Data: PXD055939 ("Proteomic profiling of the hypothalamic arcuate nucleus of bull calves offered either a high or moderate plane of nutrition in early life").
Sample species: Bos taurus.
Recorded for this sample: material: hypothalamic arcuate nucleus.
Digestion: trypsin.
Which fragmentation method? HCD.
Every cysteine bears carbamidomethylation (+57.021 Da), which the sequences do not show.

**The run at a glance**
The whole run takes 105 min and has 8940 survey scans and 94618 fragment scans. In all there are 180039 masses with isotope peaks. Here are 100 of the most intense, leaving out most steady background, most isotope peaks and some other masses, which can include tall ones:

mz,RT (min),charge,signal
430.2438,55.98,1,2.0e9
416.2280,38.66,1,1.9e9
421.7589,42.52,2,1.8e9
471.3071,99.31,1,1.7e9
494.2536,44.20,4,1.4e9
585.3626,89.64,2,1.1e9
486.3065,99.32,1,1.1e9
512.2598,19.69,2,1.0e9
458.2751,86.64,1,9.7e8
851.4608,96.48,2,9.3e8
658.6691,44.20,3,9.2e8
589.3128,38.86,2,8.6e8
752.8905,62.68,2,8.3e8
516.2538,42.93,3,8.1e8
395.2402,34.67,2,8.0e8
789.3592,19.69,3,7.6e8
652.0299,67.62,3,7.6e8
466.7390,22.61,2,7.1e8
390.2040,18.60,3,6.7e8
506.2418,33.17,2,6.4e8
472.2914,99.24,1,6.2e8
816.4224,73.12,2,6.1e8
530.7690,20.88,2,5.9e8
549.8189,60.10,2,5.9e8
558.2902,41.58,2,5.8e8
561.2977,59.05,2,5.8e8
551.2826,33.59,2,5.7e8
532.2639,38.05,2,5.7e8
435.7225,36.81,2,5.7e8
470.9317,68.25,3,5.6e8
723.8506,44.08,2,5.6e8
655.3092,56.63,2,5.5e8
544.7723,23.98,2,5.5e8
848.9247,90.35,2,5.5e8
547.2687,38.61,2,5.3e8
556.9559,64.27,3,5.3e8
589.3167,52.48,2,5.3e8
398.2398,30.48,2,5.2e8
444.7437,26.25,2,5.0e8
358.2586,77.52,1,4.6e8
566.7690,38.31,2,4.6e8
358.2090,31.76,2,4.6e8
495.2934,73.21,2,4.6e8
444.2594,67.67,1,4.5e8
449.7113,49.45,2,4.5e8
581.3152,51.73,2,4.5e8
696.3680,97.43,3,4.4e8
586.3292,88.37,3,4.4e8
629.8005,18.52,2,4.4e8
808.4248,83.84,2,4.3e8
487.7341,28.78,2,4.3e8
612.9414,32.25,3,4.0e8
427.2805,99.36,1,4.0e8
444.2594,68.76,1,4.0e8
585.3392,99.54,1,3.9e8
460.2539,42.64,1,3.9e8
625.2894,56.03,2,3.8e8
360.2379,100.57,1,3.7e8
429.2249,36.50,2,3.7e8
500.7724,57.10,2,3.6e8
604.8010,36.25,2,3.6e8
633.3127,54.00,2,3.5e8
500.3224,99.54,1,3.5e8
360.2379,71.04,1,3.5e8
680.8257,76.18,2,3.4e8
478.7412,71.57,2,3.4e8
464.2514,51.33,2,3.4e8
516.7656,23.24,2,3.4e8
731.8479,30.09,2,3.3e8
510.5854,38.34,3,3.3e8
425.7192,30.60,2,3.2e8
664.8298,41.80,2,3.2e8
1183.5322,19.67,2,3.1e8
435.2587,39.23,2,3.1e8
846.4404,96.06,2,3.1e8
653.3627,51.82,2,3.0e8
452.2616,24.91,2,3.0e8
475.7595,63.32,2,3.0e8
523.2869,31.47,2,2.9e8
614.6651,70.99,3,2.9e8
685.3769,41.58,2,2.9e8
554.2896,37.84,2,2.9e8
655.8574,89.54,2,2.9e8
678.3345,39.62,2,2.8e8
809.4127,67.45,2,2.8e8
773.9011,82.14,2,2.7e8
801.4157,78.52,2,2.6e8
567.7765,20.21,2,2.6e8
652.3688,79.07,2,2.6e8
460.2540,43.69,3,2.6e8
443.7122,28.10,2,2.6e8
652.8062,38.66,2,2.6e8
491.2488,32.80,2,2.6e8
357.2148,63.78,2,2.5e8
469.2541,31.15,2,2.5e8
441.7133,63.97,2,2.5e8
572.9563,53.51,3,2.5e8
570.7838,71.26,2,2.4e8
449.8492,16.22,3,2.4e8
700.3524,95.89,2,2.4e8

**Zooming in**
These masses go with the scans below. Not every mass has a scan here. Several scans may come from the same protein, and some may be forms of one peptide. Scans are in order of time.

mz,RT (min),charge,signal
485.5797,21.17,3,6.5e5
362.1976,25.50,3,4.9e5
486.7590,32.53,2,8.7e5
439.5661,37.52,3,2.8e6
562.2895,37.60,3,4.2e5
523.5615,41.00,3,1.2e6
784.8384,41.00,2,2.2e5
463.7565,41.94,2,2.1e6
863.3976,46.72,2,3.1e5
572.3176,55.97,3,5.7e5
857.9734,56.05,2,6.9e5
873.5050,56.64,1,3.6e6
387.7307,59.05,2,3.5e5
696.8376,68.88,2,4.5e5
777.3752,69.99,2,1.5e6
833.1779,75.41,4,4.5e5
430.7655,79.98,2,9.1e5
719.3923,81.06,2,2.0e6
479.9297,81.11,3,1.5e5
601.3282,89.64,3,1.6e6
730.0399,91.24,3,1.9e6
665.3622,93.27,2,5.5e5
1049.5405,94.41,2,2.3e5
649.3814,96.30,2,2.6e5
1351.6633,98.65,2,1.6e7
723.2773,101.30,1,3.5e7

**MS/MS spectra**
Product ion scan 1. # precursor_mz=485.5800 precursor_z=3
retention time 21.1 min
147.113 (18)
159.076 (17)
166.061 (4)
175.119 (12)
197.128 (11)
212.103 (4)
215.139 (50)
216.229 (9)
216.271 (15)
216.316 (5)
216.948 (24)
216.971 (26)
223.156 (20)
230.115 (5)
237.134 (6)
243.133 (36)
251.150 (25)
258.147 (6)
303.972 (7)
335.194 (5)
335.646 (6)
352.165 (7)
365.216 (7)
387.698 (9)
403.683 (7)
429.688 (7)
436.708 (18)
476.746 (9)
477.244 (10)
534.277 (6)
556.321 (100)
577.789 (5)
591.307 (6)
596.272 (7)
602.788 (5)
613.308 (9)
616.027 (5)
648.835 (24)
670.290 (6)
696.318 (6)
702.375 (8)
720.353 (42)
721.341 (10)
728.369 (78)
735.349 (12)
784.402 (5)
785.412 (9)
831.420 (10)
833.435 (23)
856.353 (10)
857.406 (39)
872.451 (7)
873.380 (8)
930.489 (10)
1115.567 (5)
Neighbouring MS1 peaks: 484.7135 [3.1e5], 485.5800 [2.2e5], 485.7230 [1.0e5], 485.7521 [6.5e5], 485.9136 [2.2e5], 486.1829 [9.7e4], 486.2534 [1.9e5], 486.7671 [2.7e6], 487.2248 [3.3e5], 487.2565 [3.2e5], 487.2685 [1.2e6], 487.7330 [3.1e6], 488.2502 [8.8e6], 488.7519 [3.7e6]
Peak identities:
147.11: y1
159.08: b2
212.10: b3-H2O
230.12: b3
335.19: y3
534.28: y11^2+
577.79: y12^2+
613.31: y13^2+
648.84: y14^2+
702.38: y8
735.35: b8-H2O
831.42: y9
930.49: y10
Peptide candidates:
1) SAAASHVEGPGGVSTK (very strong, 99%)
Protein: Zinc finger protein 512 (ZNF512, A4FV61)

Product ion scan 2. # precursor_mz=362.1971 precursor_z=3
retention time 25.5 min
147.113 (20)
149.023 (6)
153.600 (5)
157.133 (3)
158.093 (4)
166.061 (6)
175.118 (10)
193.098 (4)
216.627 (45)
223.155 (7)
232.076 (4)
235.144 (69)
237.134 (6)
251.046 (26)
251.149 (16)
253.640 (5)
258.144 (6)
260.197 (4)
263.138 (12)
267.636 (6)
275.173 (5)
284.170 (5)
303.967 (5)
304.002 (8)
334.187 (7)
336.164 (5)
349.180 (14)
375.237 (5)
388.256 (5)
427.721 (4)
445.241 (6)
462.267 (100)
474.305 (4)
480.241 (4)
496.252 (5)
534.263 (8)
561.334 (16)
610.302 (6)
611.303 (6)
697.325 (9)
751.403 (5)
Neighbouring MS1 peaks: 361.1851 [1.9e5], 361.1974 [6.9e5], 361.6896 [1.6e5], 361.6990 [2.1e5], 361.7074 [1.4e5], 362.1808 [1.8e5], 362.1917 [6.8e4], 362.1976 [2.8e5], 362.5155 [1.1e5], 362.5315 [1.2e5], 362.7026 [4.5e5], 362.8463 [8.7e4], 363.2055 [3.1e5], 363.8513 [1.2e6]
Peak identities:
147.11: y1
258.14: y2-NH3
267.64: b5^2+
275.17: y2
334.19: b3
388.26: y3
534.26: b5
697.33: b6
751.40: y6
Peptide candidates:
1) PVHAEYLQK (moderate, 70%)
Protein: Diphosphoinositol polyphosphate phosphohydrolase 3-beta (NUDT11, Q58CW0), if the peptide is right

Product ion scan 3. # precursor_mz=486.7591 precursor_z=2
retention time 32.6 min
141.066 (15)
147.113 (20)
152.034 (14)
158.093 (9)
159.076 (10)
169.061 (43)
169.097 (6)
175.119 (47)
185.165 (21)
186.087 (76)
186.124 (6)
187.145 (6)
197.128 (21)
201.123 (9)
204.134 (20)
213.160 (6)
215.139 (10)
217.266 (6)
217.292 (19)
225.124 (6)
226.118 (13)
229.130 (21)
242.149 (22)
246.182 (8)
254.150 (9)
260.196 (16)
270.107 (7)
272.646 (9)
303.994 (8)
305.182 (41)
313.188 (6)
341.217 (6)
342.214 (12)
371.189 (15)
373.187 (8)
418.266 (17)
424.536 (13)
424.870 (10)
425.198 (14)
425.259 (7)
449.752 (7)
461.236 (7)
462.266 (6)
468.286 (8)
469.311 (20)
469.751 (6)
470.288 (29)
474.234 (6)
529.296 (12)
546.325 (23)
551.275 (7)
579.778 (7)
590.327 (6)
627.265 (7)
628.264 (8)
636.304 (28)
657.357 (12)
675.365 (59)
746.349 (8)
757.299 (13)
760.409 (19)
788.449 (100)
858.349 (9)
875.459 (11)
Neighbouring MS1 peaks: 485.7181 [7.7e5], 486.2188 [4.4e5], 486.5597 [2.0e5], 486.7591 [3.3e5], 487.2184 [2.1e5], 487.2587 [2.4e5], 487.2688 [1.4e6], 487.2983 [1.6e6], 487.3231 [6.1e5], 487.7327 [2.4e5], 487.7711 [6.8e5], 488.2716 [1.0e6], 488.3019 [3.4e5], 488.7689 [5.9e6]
Peak identities:
158.09: y1-NH3
175.12: y1
270.11: b3
462.27: y4
590.33: y5
875.46: y8
Peptide candidates:
1) PGDLQLSSR (moderate, 75%)
Protein: Modulator of VRAC current 1 (MLC1, A0AAA9TA82), if the peptide is right

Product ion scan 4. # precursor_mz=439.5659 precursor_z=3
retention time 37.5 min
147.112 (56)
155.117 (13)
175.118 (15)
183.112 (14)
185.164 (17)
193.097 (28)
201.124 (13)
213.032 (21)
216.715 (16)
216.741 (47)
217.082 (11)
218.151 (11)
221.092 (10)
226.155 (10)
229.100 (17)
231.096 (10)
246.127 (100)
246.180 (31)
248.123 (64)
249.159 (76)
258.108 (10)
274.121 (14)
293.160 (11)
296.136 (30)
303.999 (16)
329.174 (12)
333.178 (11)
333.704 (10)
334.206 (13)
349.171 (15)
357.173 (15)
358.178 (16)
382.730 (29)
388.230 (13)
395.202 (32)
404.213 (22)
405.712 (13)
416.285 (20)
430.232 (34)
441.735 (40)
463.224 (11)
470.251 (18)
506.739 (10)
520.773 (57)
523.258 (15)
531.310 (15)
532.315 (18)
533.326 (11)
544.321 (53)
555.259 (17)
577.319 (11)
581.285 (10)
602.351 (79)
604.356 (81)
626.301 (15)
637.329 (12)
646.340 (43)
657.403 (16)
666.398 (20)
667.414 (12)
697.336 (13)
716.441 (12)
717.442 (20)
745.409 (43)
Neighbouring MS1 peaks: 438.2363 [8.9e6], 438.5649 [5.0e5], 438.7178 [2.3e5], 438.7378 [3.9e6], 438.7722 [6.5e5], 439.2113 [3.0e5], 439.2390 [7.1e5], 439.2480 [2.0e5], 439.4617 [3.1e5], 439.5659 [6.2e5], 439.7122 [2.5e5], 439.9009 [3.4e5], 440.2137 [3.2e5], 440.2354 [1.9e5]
Peak identities:
147.11: y1
249.16: a2
258.11: int. EAG
296.14: int. TGH
333.18: y3
395.20: int. TGHV
404.21: y4
441.74: y8^2+
470.25: y9^2+
520.77: y10^2+
577.32: y11^2+
646.34: y6
745.41: y7
Peptide candidates:
1) YITGHVLEAGEK (very strong, 99%)
Protein: Actin binding LIM protein family member 2 (ABLIM2, F1N6Q2)

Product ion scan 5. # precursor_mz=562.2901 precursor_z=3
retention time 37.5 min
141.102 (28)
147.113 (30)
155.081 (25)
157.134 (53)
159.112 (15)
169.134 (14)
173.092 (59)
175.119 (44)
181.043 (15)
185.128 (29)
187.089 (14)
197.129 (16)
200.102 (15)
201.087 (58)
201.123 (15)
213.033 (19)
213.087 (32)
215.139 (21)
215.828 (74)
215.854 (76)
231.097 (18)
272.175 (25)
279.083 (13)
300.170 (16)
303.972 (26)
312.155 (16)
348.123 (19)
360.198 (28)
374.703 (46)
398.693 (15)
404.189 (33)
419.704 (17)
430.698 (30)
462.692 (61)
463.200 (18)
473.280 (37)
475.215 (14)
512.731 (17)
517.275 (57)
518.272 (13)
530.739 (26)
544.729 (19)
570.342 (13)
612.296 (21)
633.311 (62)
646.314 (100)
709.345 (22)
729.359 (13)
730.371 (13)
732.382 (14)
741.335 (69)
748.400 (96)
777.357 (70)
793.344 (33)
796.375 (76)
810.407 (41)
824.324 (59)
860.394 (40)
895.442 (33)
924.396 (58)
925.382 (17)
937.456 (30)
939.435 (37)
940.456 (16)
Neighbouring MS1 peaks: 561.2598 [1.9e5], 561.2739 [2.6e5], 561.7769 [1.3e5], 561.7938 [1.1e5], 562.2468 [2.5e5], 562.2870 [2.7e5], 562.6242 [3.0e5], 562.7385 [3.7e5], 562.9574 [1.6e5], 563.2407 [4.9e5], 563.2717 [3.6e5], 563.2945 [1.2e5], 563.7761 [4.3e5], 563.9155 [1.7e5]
Peak identities:
147.11: y1
374.70: y6^2+
419.70: b7^2+
612.30: b5
741.34: b6
748.40: y6
937.46: b8
Peptide candidates:
1) KEPEQEPVPTQFQK (strong, 90%)
Protein: Zinc finger protein 512 (ZNF512, A4FV61)
Probably mixed in: AEM(ox)MELNDR, charge 2, m/z 562.74; its peaks: y1 175.12, b2 201.09, b3 348.12, y3 404.19, y4 517.28, y5 646.31, y6 777.36, y7 924.40

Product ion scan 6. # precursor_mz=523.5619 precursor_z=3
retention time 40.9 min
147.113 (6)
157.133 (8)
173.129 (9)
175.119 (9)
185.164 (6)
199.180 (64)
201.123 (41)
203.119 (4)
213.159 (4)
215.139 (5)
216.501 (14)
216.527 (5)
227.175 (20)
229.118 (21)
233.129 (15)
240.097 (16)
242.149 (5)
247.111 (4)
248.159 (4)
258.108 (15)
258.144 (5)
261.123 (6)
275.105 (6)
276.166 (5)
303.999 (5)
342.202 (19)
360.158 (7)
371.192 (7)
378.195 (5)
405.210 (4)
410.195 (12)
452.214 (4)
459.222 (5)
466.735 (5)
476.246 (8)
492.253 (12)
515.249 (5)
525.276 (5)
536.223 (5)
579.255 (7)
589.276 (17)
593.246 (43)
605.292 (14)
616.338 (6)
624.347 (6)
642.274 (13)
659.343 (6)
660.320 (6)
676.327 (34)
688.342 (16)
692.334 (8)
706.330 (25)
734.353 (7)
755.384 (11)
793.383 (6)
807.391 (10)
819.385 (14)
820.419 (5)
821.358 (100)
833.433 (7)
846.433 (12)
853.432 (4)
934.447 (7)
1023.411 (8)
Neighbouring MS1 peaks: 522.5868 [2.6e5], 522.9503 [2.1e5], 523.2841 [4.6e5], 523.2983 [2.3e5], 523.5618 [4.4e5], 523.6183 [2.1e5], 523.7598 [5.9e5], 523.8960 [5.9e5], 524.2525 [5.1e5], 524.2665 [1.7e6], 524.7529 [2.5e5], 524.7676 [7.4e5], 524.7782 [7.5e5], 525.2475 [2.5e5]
Peak identities:
147.11: y1
248.16: y2
258.14: a3
642.27: y10^2+
734.35: y6
1023.41: y8
Peptide candidates:
1) DGLPYCEADYHTK (strong, 90%)
Protein: Actin binding LIM protein family member 2 (ABLIM2, F1N6Q2)

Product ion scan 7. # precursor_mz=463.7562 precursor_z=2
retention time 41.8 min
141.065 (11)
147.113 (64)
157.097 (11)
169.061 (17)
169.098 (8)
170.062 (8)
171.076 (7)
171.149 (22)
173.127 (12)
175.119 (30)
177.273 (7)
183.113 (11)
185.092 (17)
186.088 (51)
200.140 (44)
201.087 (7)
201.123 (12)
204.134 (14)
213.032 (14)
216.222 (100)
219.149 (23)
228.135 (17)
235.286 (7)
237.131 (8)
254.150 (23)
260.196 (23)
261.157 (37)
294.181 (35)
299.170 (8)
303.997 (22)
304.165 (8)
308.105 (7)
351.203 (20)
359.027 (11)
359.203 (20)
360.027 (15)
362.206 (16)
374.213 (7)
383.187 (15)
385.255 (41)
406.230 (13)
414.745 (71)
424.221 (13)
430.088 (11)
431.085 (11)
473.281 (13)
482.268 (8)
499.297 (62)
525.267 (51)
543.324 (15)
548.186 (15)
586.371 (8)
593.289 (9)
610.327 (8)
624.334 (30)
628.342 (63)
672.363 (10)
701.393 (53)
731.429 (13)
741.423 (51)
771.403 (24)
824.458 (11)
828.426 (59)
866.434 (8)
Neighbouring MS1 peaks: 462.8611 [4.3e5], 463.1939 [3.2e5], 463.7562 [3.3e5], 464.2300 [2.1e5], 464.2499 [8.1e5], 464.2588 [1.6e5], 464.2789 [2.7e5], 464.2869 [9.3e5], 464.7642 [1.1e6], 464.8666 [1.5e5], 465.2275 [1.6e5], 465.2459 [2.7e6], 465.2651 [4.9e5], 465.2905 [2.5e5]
Peak identities:
169.06: b2-NH3
175.12: y1
186.09: b2
299.17: b3
362.21: y6-H2O^2+
385.26: y3
482.27: y4-NH3
499.30: y4
610.33: y5-H2O
628.34: y5
741.42: y6
Peptide candidates:
1) ANLENPLR (very strong, 99%)
Protein: Pyruvate dehydrogenase protein X component (PDHX, P22439)
Probably mixed in: VGFVTYNK, charge 2, m/z 464.25; its peaks: y1 147.11, b2 157.10, y2 261.16, b3 304.17, y3 424.22, y4 525.27, y5 624.33, y6 771.40, y7 828.43

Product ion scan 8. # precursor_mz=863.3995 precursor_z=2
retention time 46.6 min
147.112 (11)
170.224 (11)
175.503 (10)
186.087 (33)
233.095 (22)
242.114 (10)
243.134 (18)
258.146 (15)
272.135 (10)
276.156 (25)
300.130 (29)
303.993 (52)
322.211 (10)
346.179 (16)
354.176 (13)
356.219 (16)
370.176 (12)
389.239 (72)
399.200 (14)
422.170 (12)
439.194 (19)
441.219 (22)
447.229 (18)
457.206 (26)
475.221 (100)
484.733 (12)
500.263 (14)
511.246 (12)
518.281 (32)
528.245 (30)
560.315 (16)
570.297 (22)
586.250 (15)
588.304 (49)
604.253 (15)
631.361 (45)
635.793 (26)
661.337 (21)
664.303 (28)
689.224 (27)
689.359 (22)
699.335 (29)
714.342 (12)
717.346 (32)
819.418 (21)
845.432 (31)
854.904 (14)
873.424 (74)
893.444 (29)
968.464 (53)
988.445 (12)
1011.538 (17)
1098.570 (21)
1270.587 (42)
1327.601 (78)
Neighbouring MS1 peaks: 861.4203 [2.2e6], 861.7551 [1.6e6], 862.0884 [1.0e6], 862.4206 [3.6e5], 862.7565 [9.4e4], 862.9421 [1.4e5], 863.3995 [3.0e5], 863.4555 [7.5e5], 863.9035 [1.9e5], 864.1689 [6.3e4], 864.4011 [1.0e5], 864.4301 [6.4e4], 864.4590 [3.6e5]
Peak identities:
186.09: b2
272.14: a3
300.13: b3
399.20: b4
439.19: b5-NH3
635.79: y13^2+
661.34: y6
664.30: y14^2+
873.42: y8
988.45: y9
1270.59: y13
1327.60: y14
Peptide candidates:
1) NANVGPGGADPDAGWATR (strong, 90%)
Protein: Actin binding LIM protein family member 2 (ABLIM2, F1N6Q2)

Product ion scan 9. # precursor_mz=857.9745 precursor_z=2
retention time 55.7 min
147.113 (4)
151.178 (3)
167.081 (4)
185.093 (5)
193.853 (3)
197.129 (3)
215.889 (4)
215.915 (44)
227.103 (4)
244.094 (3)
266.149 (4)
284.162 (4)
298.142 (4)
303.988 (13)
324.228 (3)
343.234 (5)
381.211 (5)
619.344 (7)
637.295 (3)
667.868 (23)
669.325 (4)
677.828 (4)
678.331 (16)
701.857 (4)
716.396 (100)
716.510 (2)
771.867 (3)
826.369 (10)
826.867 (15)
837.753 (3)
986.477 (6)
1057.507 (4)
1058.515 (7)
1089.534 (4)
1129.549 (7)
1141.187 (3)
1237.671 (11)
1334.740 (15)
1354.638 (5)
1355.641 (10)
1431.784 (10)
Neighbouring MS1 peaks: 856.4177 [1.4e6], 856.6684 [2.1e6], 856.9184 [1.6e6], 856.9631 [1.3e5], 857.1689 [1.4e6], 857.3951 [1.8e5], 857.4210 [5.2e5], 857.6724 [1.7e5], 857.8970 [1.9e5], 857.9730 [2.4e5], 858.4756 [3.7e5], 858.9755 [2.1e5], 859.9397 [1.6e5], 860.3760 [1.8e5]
Peak identities:
147.11: y1
167.08: b2-H2O
185.09: b2
197.13: int. VP
227.10: int. EP
266.15: b3-H2O
284.16: b3
298.14: int. AEP
343.23: y3
381.21: b4
619.34: y12^2+
667.87: y13^2+
716.40: y14^2+
1237.67: y12
1334.74: y13
1431.78: y14
Peptide candidates:
1) PSVPPPSAEPQIATPVK (strong, 90%)
Protein: Pyruvate dehydrogenase protein X component (PDHX, P22439)

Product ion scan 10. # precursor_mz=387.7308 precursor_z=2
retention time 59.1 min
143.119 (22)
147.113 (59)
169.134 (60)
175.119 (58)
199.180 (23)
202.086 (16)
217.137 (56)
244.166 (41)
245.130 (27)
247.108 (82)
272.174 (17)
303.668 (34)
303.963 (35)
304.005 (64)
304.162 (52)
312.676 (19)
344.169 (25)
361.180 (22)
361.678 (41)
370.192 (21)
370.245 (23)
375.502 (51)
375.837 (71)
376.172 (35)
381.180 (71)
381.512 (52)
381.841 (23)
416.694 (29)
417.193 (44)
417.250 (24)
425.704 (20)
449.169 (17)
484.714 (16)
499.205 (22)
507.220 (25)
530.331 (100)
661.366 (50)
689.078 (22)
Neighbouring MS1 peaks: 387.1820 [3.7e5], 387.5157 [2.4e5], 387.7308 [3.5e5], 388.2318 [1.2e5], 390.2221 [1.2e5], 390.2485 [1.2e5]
Peak identities:
147.11: y1
217.14: a2
245.13: b2
530.33: y5
661.37: y6
Peptide candidates:
1) LMVNLGK (weak, 50%)
2) IMLNVGK (very weak, 5%)
The fragments do not clearly separate these candidates.

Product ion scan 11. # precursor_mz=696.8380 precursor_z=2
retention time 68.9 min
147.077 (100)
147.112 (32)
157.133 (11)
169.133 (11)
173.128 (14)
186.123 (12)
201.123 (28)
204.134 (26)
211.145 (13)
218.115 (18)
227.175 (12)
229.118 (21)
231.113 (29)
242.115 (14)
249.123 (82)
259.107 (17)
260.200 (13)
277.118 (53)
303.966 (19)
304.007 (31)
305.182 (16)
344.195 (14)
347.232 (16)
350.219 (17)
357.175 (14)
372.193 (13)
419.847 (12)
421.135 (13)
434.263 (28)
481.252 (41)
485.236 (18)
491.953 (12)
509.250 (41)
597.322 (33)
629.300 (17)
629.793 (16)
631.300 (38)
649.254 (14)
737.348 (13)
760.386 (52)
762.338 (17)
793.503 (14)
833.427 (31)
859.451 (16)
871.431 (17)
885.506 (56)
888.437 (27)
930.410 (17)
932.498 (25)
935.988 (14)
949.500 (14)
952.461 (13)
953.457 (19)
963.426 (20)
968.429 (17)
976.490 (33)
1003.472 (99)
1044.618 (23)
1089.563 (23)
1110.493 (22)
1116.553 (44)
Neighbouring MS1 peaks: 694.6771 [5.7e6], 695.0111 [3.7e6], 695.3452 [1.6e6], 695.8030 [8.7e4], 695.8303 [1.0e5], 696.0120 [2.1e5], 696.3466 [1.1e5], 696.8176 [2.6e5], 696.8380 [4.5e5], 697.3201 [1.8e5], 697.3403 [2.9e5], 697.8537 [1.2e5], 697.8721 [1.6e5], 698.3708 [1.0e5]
Peak identities:
147.11: y1
249.12: a2
259.11: b2-H2O
260.20: y2
277.12: b2
347.23: y3
357.18: int. IDQ
372.19: b3-H2O
434.26: y4
597.32: y5
760.39: y6
888.44: y7
1003.47: y8
1116.55: y9
Peptide candidates:
1) EFIDQYYSSIK (very strong, 99%)
Protein: Nitric oxide synthase 1 (NOS1, E1BKI3)

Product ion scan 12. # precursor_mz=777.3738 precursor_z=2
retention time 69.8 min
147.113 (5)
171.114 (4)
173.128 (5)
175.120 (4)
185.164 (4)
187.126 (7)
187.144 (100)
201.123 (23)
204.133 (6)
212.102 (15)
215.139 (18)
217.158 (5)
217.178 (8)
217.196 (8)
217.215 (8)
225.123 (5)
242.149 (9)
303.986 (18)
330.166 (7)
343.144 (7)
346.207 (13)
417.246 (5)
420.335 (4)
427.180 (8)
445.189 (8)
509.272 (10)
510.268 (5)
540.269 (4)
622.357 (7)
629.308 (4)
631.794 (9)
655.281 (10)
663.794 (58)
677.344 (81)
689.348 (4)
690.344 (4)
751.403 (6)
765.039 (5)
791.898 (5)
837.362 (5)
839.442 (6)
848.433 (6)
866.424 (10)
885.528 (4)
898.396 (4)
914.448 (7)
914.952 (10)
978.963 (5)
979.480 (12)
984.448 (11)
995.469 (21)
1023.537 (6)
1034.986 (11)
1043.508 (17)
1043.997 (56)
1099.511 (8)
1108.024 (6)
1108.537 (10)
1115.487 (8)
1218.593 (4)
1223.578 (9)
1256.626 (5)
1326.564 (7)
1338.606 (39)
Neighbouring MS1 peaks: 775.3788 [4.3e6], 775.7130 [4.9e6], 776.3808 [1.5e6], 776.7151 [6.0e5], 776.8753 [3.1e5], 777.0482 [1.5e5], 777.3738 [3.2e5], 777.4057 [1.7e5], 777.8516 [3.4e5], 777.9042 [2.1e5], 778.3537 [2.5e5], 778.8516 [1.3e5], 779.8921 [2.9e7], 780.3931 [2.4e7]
Peak identities: no ion series assigned
Peptide candidates: no reliable match

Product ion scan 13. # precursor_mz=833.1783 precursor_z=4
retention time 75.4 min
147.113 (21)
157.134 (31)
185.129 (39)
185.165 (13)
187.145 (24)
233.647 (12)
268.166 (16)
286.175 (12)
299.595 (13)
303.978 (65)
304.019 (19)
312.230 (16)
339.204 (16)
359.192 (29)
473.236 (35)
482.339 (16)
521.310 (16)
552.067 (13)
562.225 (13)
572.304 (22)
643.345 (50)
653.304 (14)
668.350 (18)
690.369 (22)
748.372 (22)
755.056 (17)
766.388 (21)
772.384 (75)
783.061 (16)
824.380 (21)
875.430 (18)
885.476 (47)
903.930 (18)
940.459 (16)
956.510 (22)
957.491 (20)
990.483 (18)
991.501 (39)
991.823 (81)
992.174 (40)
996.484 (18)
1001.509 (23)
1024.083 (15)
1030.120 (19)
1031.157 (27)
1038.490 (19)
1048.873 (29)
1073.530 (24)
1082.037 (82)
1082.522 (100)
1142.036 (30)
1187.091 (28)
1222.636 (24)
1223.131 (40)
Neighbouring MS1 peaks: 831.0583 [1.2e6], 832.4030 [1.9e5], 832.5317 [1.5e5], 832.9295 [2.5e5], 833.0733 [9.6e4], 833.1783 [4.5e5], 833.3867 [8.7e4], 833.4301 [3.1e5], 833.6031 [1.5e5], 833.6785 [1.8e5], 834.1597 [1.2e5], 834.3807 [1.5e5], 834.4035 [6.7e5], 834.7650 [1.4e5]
Peak identities:
147.11: y1
157.13: a2
185.13: b2
268.17: b3-H2O
286.18: b3
339.20: b4-H2O
359.19: y3
473.24: y4
572.30: y5
643.35: y6
772.38: y7
885.48: y8
956.51: y9
990.48: b11
991.50: y30^3+
1048.87: y32^3+
1082.04: b23^2+
1187.09: b25^2+
1222.64: b26^2+
1223.13: b26^2+ 13C
Peptide candidates:
1) LATAPGSHGPTPPVTSHPLDGDGPLALEAVNPDK selected as M+1 (strong, 90%)
Protein: Huntingtin (HTT, E1B8E7)

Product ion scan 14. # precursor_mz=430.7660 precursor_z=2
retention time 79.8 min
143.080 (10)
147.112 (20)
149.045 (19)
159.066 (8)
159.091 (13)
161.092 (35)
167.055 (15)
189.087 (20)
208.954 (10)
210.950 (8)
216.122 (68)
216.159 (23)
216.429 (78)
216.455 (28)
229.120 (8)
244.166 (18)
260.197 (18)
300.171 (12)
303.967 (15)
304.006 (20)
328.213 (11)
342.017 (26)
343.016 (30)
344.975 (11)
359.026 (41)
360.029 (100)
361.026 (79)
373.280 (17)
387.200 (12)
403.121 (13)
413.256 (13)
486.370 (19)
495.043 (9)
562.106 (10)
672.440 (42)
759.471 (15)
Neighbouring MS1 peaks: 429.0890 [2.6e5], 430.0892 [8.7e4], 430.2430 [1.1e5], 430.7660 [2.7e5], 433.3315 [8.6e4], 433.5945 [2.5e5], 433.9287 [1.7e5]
Peak identities:
147.11: y1
159.09: immonium W
161.09: a2
189.09: b2
260.20: y2
328.21: y5-NH3^2+
373.28: y3
387.20: int. SWL
413.26: int. WLI
486.37: y4
672.44: y5
759.47: y6
Peptide candidates:
1) TSWLILK (very strong, 99%)
Protein: Actin binding LIM protein family member 2 (ABLIM2, F1N6Q2)

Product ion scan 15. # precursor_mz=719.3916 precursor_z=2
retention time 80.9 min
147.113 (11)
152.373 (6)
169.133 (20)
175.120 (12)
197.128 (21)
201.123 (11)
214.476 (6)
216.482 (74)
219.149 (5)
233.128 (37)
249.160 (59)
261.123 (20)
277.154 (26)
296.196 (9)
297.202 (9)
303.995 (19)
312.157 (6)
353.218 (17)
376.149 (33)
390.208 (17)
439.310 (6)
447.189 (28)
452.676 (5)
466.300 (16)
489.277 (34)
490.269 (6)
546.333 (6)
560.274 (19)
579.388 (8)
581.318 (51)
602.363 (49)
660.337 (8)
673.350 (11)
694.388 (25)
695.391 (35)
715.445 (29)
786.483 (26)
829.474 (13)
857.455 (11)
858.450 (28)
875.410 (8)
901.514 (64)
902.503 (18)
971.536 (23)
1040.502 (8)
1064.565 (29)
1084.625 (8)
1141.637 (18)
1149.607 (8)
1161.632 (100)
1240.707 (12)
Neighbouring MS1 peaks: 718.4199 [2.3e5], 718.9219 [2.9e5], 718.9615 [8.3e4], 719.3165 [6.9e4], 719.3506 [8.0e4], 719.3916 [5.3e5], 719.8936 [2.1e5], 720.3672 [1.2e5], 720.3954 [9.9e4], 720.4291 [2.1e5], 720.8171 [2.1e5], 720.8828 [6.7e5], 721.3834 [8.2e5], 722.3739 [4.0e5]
Peak identities:
175.12: y1
201.12: int. VT
233.13: int. YP-CO
249.16: a2
261.12: int. YP
277.15: b2
376.15: int. PYD
390.21: y3
447.19: int. PYDA
489.28: y4
560.27: int. PYDAL
581.32: y10^2+
602.36: y5
715.45: y6
786.48: y7
901.51: y8
1064.57: y9
1149.61: b10
1161.63: y10
Peptide candidates:
1) IYPYDALIVTNR (very strong, 99%)
Protein: Actin binding LIM protein family member 2 (ABLIM2, F1N6Q2)

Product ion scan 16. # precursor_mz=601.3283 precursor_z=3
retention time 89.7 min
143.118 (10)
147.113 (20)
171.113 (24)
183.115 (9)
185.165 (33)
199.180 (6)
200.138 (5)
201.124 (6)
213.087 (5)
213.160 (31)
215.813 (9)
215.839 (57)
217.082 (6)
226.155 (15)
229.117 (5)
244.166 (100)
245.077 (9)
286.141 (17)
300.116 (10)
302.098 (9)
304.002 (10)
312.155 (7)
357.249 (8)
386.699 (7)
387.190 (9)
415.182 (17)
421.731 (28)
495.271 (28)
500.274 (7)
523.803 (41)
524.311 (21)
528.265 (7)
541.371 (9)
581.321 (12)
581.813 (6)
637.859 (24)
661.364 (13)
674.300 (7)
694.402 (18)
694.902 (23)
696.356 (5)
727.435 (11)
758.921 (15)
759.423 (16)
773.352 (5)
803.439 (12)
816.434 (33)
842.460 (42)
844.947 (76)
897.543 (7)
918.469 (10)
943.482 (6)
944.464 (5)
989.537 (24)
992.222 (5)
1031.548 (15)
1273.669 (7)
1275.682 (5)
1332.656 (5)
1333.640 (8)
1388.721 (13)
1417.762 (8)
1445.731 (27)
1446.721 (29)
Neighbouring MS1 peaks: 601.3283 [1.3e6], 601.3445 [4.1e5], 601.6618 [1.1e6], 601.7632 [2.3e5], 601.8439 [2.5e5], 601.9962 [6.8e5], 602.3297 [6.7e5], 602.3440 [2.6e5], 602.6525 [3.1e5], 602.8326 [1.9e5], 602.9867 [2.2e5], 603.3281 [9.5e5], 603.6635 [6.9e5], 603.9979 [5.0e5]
Peak identities:
143.12: a2
147.11: y1
171.11: b2
201.12: int. LD-CO
217.08: int. DE-CO
226.16: y2-H2O
229.12: int. LD
244.17: y2
245.08: int. DE
286.14: b3
302.10: int. GDE
357.25: y3
387.19: a4
415.18: b4
500.27: a5
523.80: y9^2+
528.27: b5
581.32: y10^2+
637.86: y11^2+
694.40: y12^2+
694.90: y12^2+ 13C
727.44: y7
758.92: y13^2+
759.42: y13^2+ 13C
816.43: y14^2+
844.95: y15^2+
1445.73: b13
Peptide candidates:
1) LGDEILDYRDLAALPK (very strong, 99%)
Protein: Actin binding LIM protein family member 2 (ABLIM2, F1N6Q2)

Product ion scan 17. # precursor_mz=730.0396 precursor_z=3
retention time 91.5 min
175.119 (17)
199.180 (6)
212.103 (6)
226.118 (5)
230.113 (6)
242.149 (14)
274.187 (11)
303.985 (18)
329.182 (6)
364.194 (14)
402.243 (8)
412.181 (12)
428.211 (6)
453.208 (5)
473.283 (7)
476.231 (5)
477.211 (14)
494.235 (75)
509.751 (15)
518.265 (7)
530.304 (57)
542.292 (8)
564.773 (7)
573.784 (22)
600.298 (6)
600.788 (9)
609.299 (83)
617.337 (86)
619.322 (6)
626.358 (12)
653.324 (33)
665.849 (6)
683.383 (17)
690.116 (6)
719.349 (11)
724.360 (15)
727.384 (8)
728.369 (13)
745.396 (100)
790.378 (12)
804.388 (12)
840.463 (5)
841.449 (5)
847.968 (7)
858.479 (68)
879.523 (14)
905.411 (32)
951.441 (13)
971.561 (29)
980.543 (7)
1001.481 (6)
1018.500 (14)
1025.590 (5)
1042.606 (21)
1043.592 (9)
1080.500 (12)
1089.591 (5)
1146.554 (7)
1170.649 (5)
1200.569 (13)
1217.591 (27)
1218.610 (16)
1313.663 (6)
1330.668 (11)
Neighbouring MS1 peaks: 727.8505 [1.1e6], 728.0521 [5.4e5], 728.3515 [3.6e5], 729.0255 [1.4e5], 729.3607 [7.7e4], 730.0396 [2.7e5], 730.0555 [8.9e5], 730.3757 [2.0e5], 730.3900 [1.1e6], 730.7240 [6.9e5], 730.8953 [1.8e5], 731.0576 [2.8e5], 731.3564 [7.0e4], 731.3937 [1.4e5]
Peak identities:
476.23: y7^2+
600.30: y5-H2O
619.32: b11^2+
626.36: b5
683.38: b6
724.36: parent-NH3^3+
804.39: y6
951.44: y7
980.54: b9
1080.50: y8
Peptide candidates:
1) VREQLGPVTQEFWDNLEK (strong, 90%)
Protein: Apolipoprotein A-I (APOA1, P15497)

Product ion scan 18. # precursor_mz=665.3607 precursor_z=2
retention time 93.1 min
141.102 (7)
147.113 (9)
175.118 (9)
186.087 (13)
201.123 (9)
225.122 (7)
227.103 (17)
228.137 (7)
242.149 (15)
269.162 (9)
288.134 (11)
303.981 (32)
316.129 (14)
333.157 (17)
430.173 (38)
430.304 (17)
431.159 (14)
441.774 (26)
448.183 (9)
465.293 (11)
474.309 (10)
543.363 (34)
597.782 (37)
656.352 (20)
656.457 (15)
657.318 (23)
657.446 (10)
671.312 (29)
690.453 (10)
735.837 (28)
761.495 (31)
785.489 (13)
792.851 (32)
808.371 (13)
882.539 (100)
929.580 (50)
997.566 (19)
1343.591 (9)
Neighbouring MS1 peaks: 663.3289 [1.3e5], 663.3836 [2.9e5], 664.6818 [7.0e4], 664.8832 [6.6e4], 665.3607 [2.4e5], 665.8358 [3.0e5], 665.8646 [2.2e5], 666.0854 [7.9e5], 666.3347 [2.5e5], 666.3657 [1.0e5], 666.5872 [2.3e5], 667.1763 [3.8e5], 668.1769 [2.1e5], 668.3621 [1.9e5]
Peak identities:
175.12: y1
186.09: b2
227.10: int. PE
316.13: b3-NH3
333.16: b3
430.17: b4-H2O
431.16: b4-NH3
441.77: y8^2+
448.18: b4
543.36: y5
656.35: parent-H2O^2+
785.49: y7
882.54: y8
997.57: y9
Peptide candidates:
1) QGFDPEIAALIR (very strong, 99%)
Protein: Transmembrane protein 178B (TMEM178B, A0AAA9RZ32)
Probably mixed in: IQYHEHVTEGFENM(ox)PAAFIGLLK, charge 4, m/z 665.83; its peaks: y1 147.11, b2 242.15, y4 430.30, b5 671.31, y6 690.45, y7 761.50, b6 808.37, y9 929.58

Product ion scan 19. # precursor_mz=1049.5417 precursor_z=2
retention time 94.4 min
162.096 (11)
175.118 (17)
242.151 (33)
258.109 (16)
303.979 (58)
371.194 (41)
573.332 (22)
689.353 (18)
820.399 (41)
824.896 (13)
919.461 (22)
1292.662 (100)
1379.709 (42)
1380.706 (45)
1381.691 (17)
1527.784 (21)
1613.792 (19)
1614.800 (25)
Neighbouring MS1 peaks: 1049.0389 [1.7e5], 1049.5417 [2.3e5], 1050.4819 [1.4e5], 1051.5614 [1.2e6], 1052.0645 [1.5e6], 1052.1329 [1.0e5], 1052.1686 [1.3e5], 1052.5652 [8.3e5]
Peak identities:
175.12: y1
242.15: b2
258.11: int. QE
371.19: b3
573.33: y5
820.40: y7
919.46: y8
1292.66: y11
1379.71: y12
1380.71: y12 13C
1613.79: y14
1614.80: y14 13C
Peptide candidates:
1) IQELSFSPYLVSCPTISR selected as M+1 (very strong, 99%)
Protein: Huntingtin (HTT, E1B8E7)

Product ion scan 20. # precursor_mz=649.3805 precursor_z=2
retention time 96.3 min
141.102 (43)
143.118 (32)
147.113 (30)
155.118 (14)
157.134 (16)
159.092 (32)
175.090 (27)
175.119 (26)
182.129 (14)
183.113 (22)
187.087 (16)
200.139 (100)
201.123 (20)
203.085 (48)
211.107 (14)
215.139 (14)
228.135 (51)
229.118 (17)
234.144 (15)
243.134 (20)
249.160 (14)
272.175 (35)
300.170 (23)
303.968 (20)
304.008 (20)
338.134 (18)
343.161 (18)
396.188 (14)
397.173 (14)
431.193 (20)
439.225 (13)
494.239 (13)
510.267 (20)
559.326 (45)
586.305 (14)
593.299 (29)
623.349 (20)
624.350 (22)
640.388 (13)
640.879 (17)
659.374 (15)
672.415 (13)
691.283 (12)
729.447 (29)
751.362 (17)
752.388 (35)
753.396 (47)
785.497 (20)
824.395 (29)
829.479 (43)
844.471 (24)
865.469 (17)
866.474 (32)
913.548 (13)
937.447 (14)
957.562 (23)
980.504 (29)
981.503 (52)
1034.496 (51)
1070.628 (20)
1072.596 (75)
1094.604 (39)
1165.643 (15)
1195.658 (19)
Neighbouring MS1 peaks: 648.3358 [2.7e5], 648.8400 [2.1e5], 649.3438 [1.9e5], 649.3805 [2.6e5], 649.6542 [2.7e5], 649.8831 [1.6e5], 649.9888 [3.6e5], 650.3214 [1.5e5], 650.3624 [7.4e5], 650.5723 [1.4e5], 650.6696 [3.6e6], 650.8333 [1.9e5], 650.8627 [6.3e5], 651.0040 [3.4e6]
Peak identities:
147.11: y1
200.14: a2
201.12: y2-NH3
211.11: b2-NH3
228.14: b2
396.19: b4-H2O
397.17: b4-NH3
559.33: y5
640.39: parent-H2O^2+
640.88: parent-NH3^2+
672.42: y6
785.50: y7
1070.63: y10
Peptide candidates:
1) QVADVILPMLAK (strong, 90%)
Protein: Huntingtin (HTT, E1B8E7)
Probably mixed in: MALDIEIATYR, charge 2, m/z 648.34; its peaks: y1 175.12, b2 203.09, b4 431.19, y4 510.27, y5 623.35, y8 980.50

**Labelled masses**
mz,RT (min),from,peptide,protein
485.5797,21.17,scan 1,SAAASHVEGPGGVSTK,ZNF512
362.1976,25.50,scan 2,PVHAEYLQK (uncertain),"NUDT11, if the peptide is right"
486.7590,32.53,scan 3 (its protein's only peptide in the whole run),PGDLQLSSR (uncertain),"MLC1, if the peptide is right (rests on one peptide)"
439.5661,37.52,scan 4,YITGHVLEAGEK,ABLIM2
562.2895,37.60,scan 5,KEPEQEPVPTQFQK,ZNF512
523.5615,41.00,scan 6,DGLPYCEADYHTK,ABLIM2
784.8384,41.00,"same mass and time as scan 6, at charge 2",DGLPYCEADYHTK,ABLIM2
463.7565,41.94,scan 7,ANLENPLR,PDHX
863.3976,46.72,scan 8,NANVGPGGADPDAGWATR,ABLIM2
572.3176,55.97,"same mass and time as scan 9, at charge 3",PSVPPPSAEPQIATPVK,PDHX
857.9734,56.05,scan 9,PSVPPPSAEPQIATPVK,PDHX
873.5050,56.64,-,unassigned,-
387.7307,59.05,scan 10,LMVNLGK (uncertain),-
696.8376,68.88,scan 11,EFIDQYYSSIK,NOS1
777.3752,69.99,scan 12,unassigned,-
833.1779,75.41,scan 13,LATAPGSHGPTPPVTSHPLDGDGPLALEAVNPDK selected as M+1,HTT
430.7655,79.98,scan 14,TSWLILK,ABLIM2
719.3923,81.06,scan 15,IYPYDALIVTNR,ABLIM2
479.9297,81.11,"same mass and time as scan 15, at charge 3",IYPYDALIVTNR,ABLIM2
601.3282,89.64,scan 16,LGDEILDYRDLAALPK,ABLIM2
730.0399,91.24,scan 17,VREQLGPVTQEFWDNLEK,APOA1
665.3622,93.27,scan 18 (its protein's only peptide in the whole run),QGFDPEIAALIR,TMEM178B (rests on one peptide)
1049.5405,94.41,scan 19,IQELSFSPYLVSCPTISR selected as M+1,HTT
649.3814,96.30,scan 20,QVADVILPMLAK,HTT
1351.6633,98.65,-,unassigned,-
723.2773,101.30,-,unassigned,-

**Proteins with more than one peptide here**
- Scans 1 and 5: 2 peptides of Zinc finger protein 512 (ZNF512, A4FV61). These scans cover residues 85-100 and 541-554 of its 567 residues.
- Scans 4, 6, 8, 14, 15 and 16: 6 peptides of Actin binding LIM protein family member 2 (ABLIM2, F1N6Q2). These scans cover residues 195-207, 218-229, 303-318, 535-541, 601-618 and 622-633 of its 685 residues.
- Scans 7 and 9: 2 peptides of Pyruvate dehydrogenase protein X component (PDHX, P22439). These scans cover residues 156-172 and 492-499 of its 501 residues.
- Scans 13, 19 and 20: 3 peptides of Huntingtin (HTT, E1B8E7). These scans cover residues 1600-1611, 1687-1704 and 2054-2087 of its 3129 residues.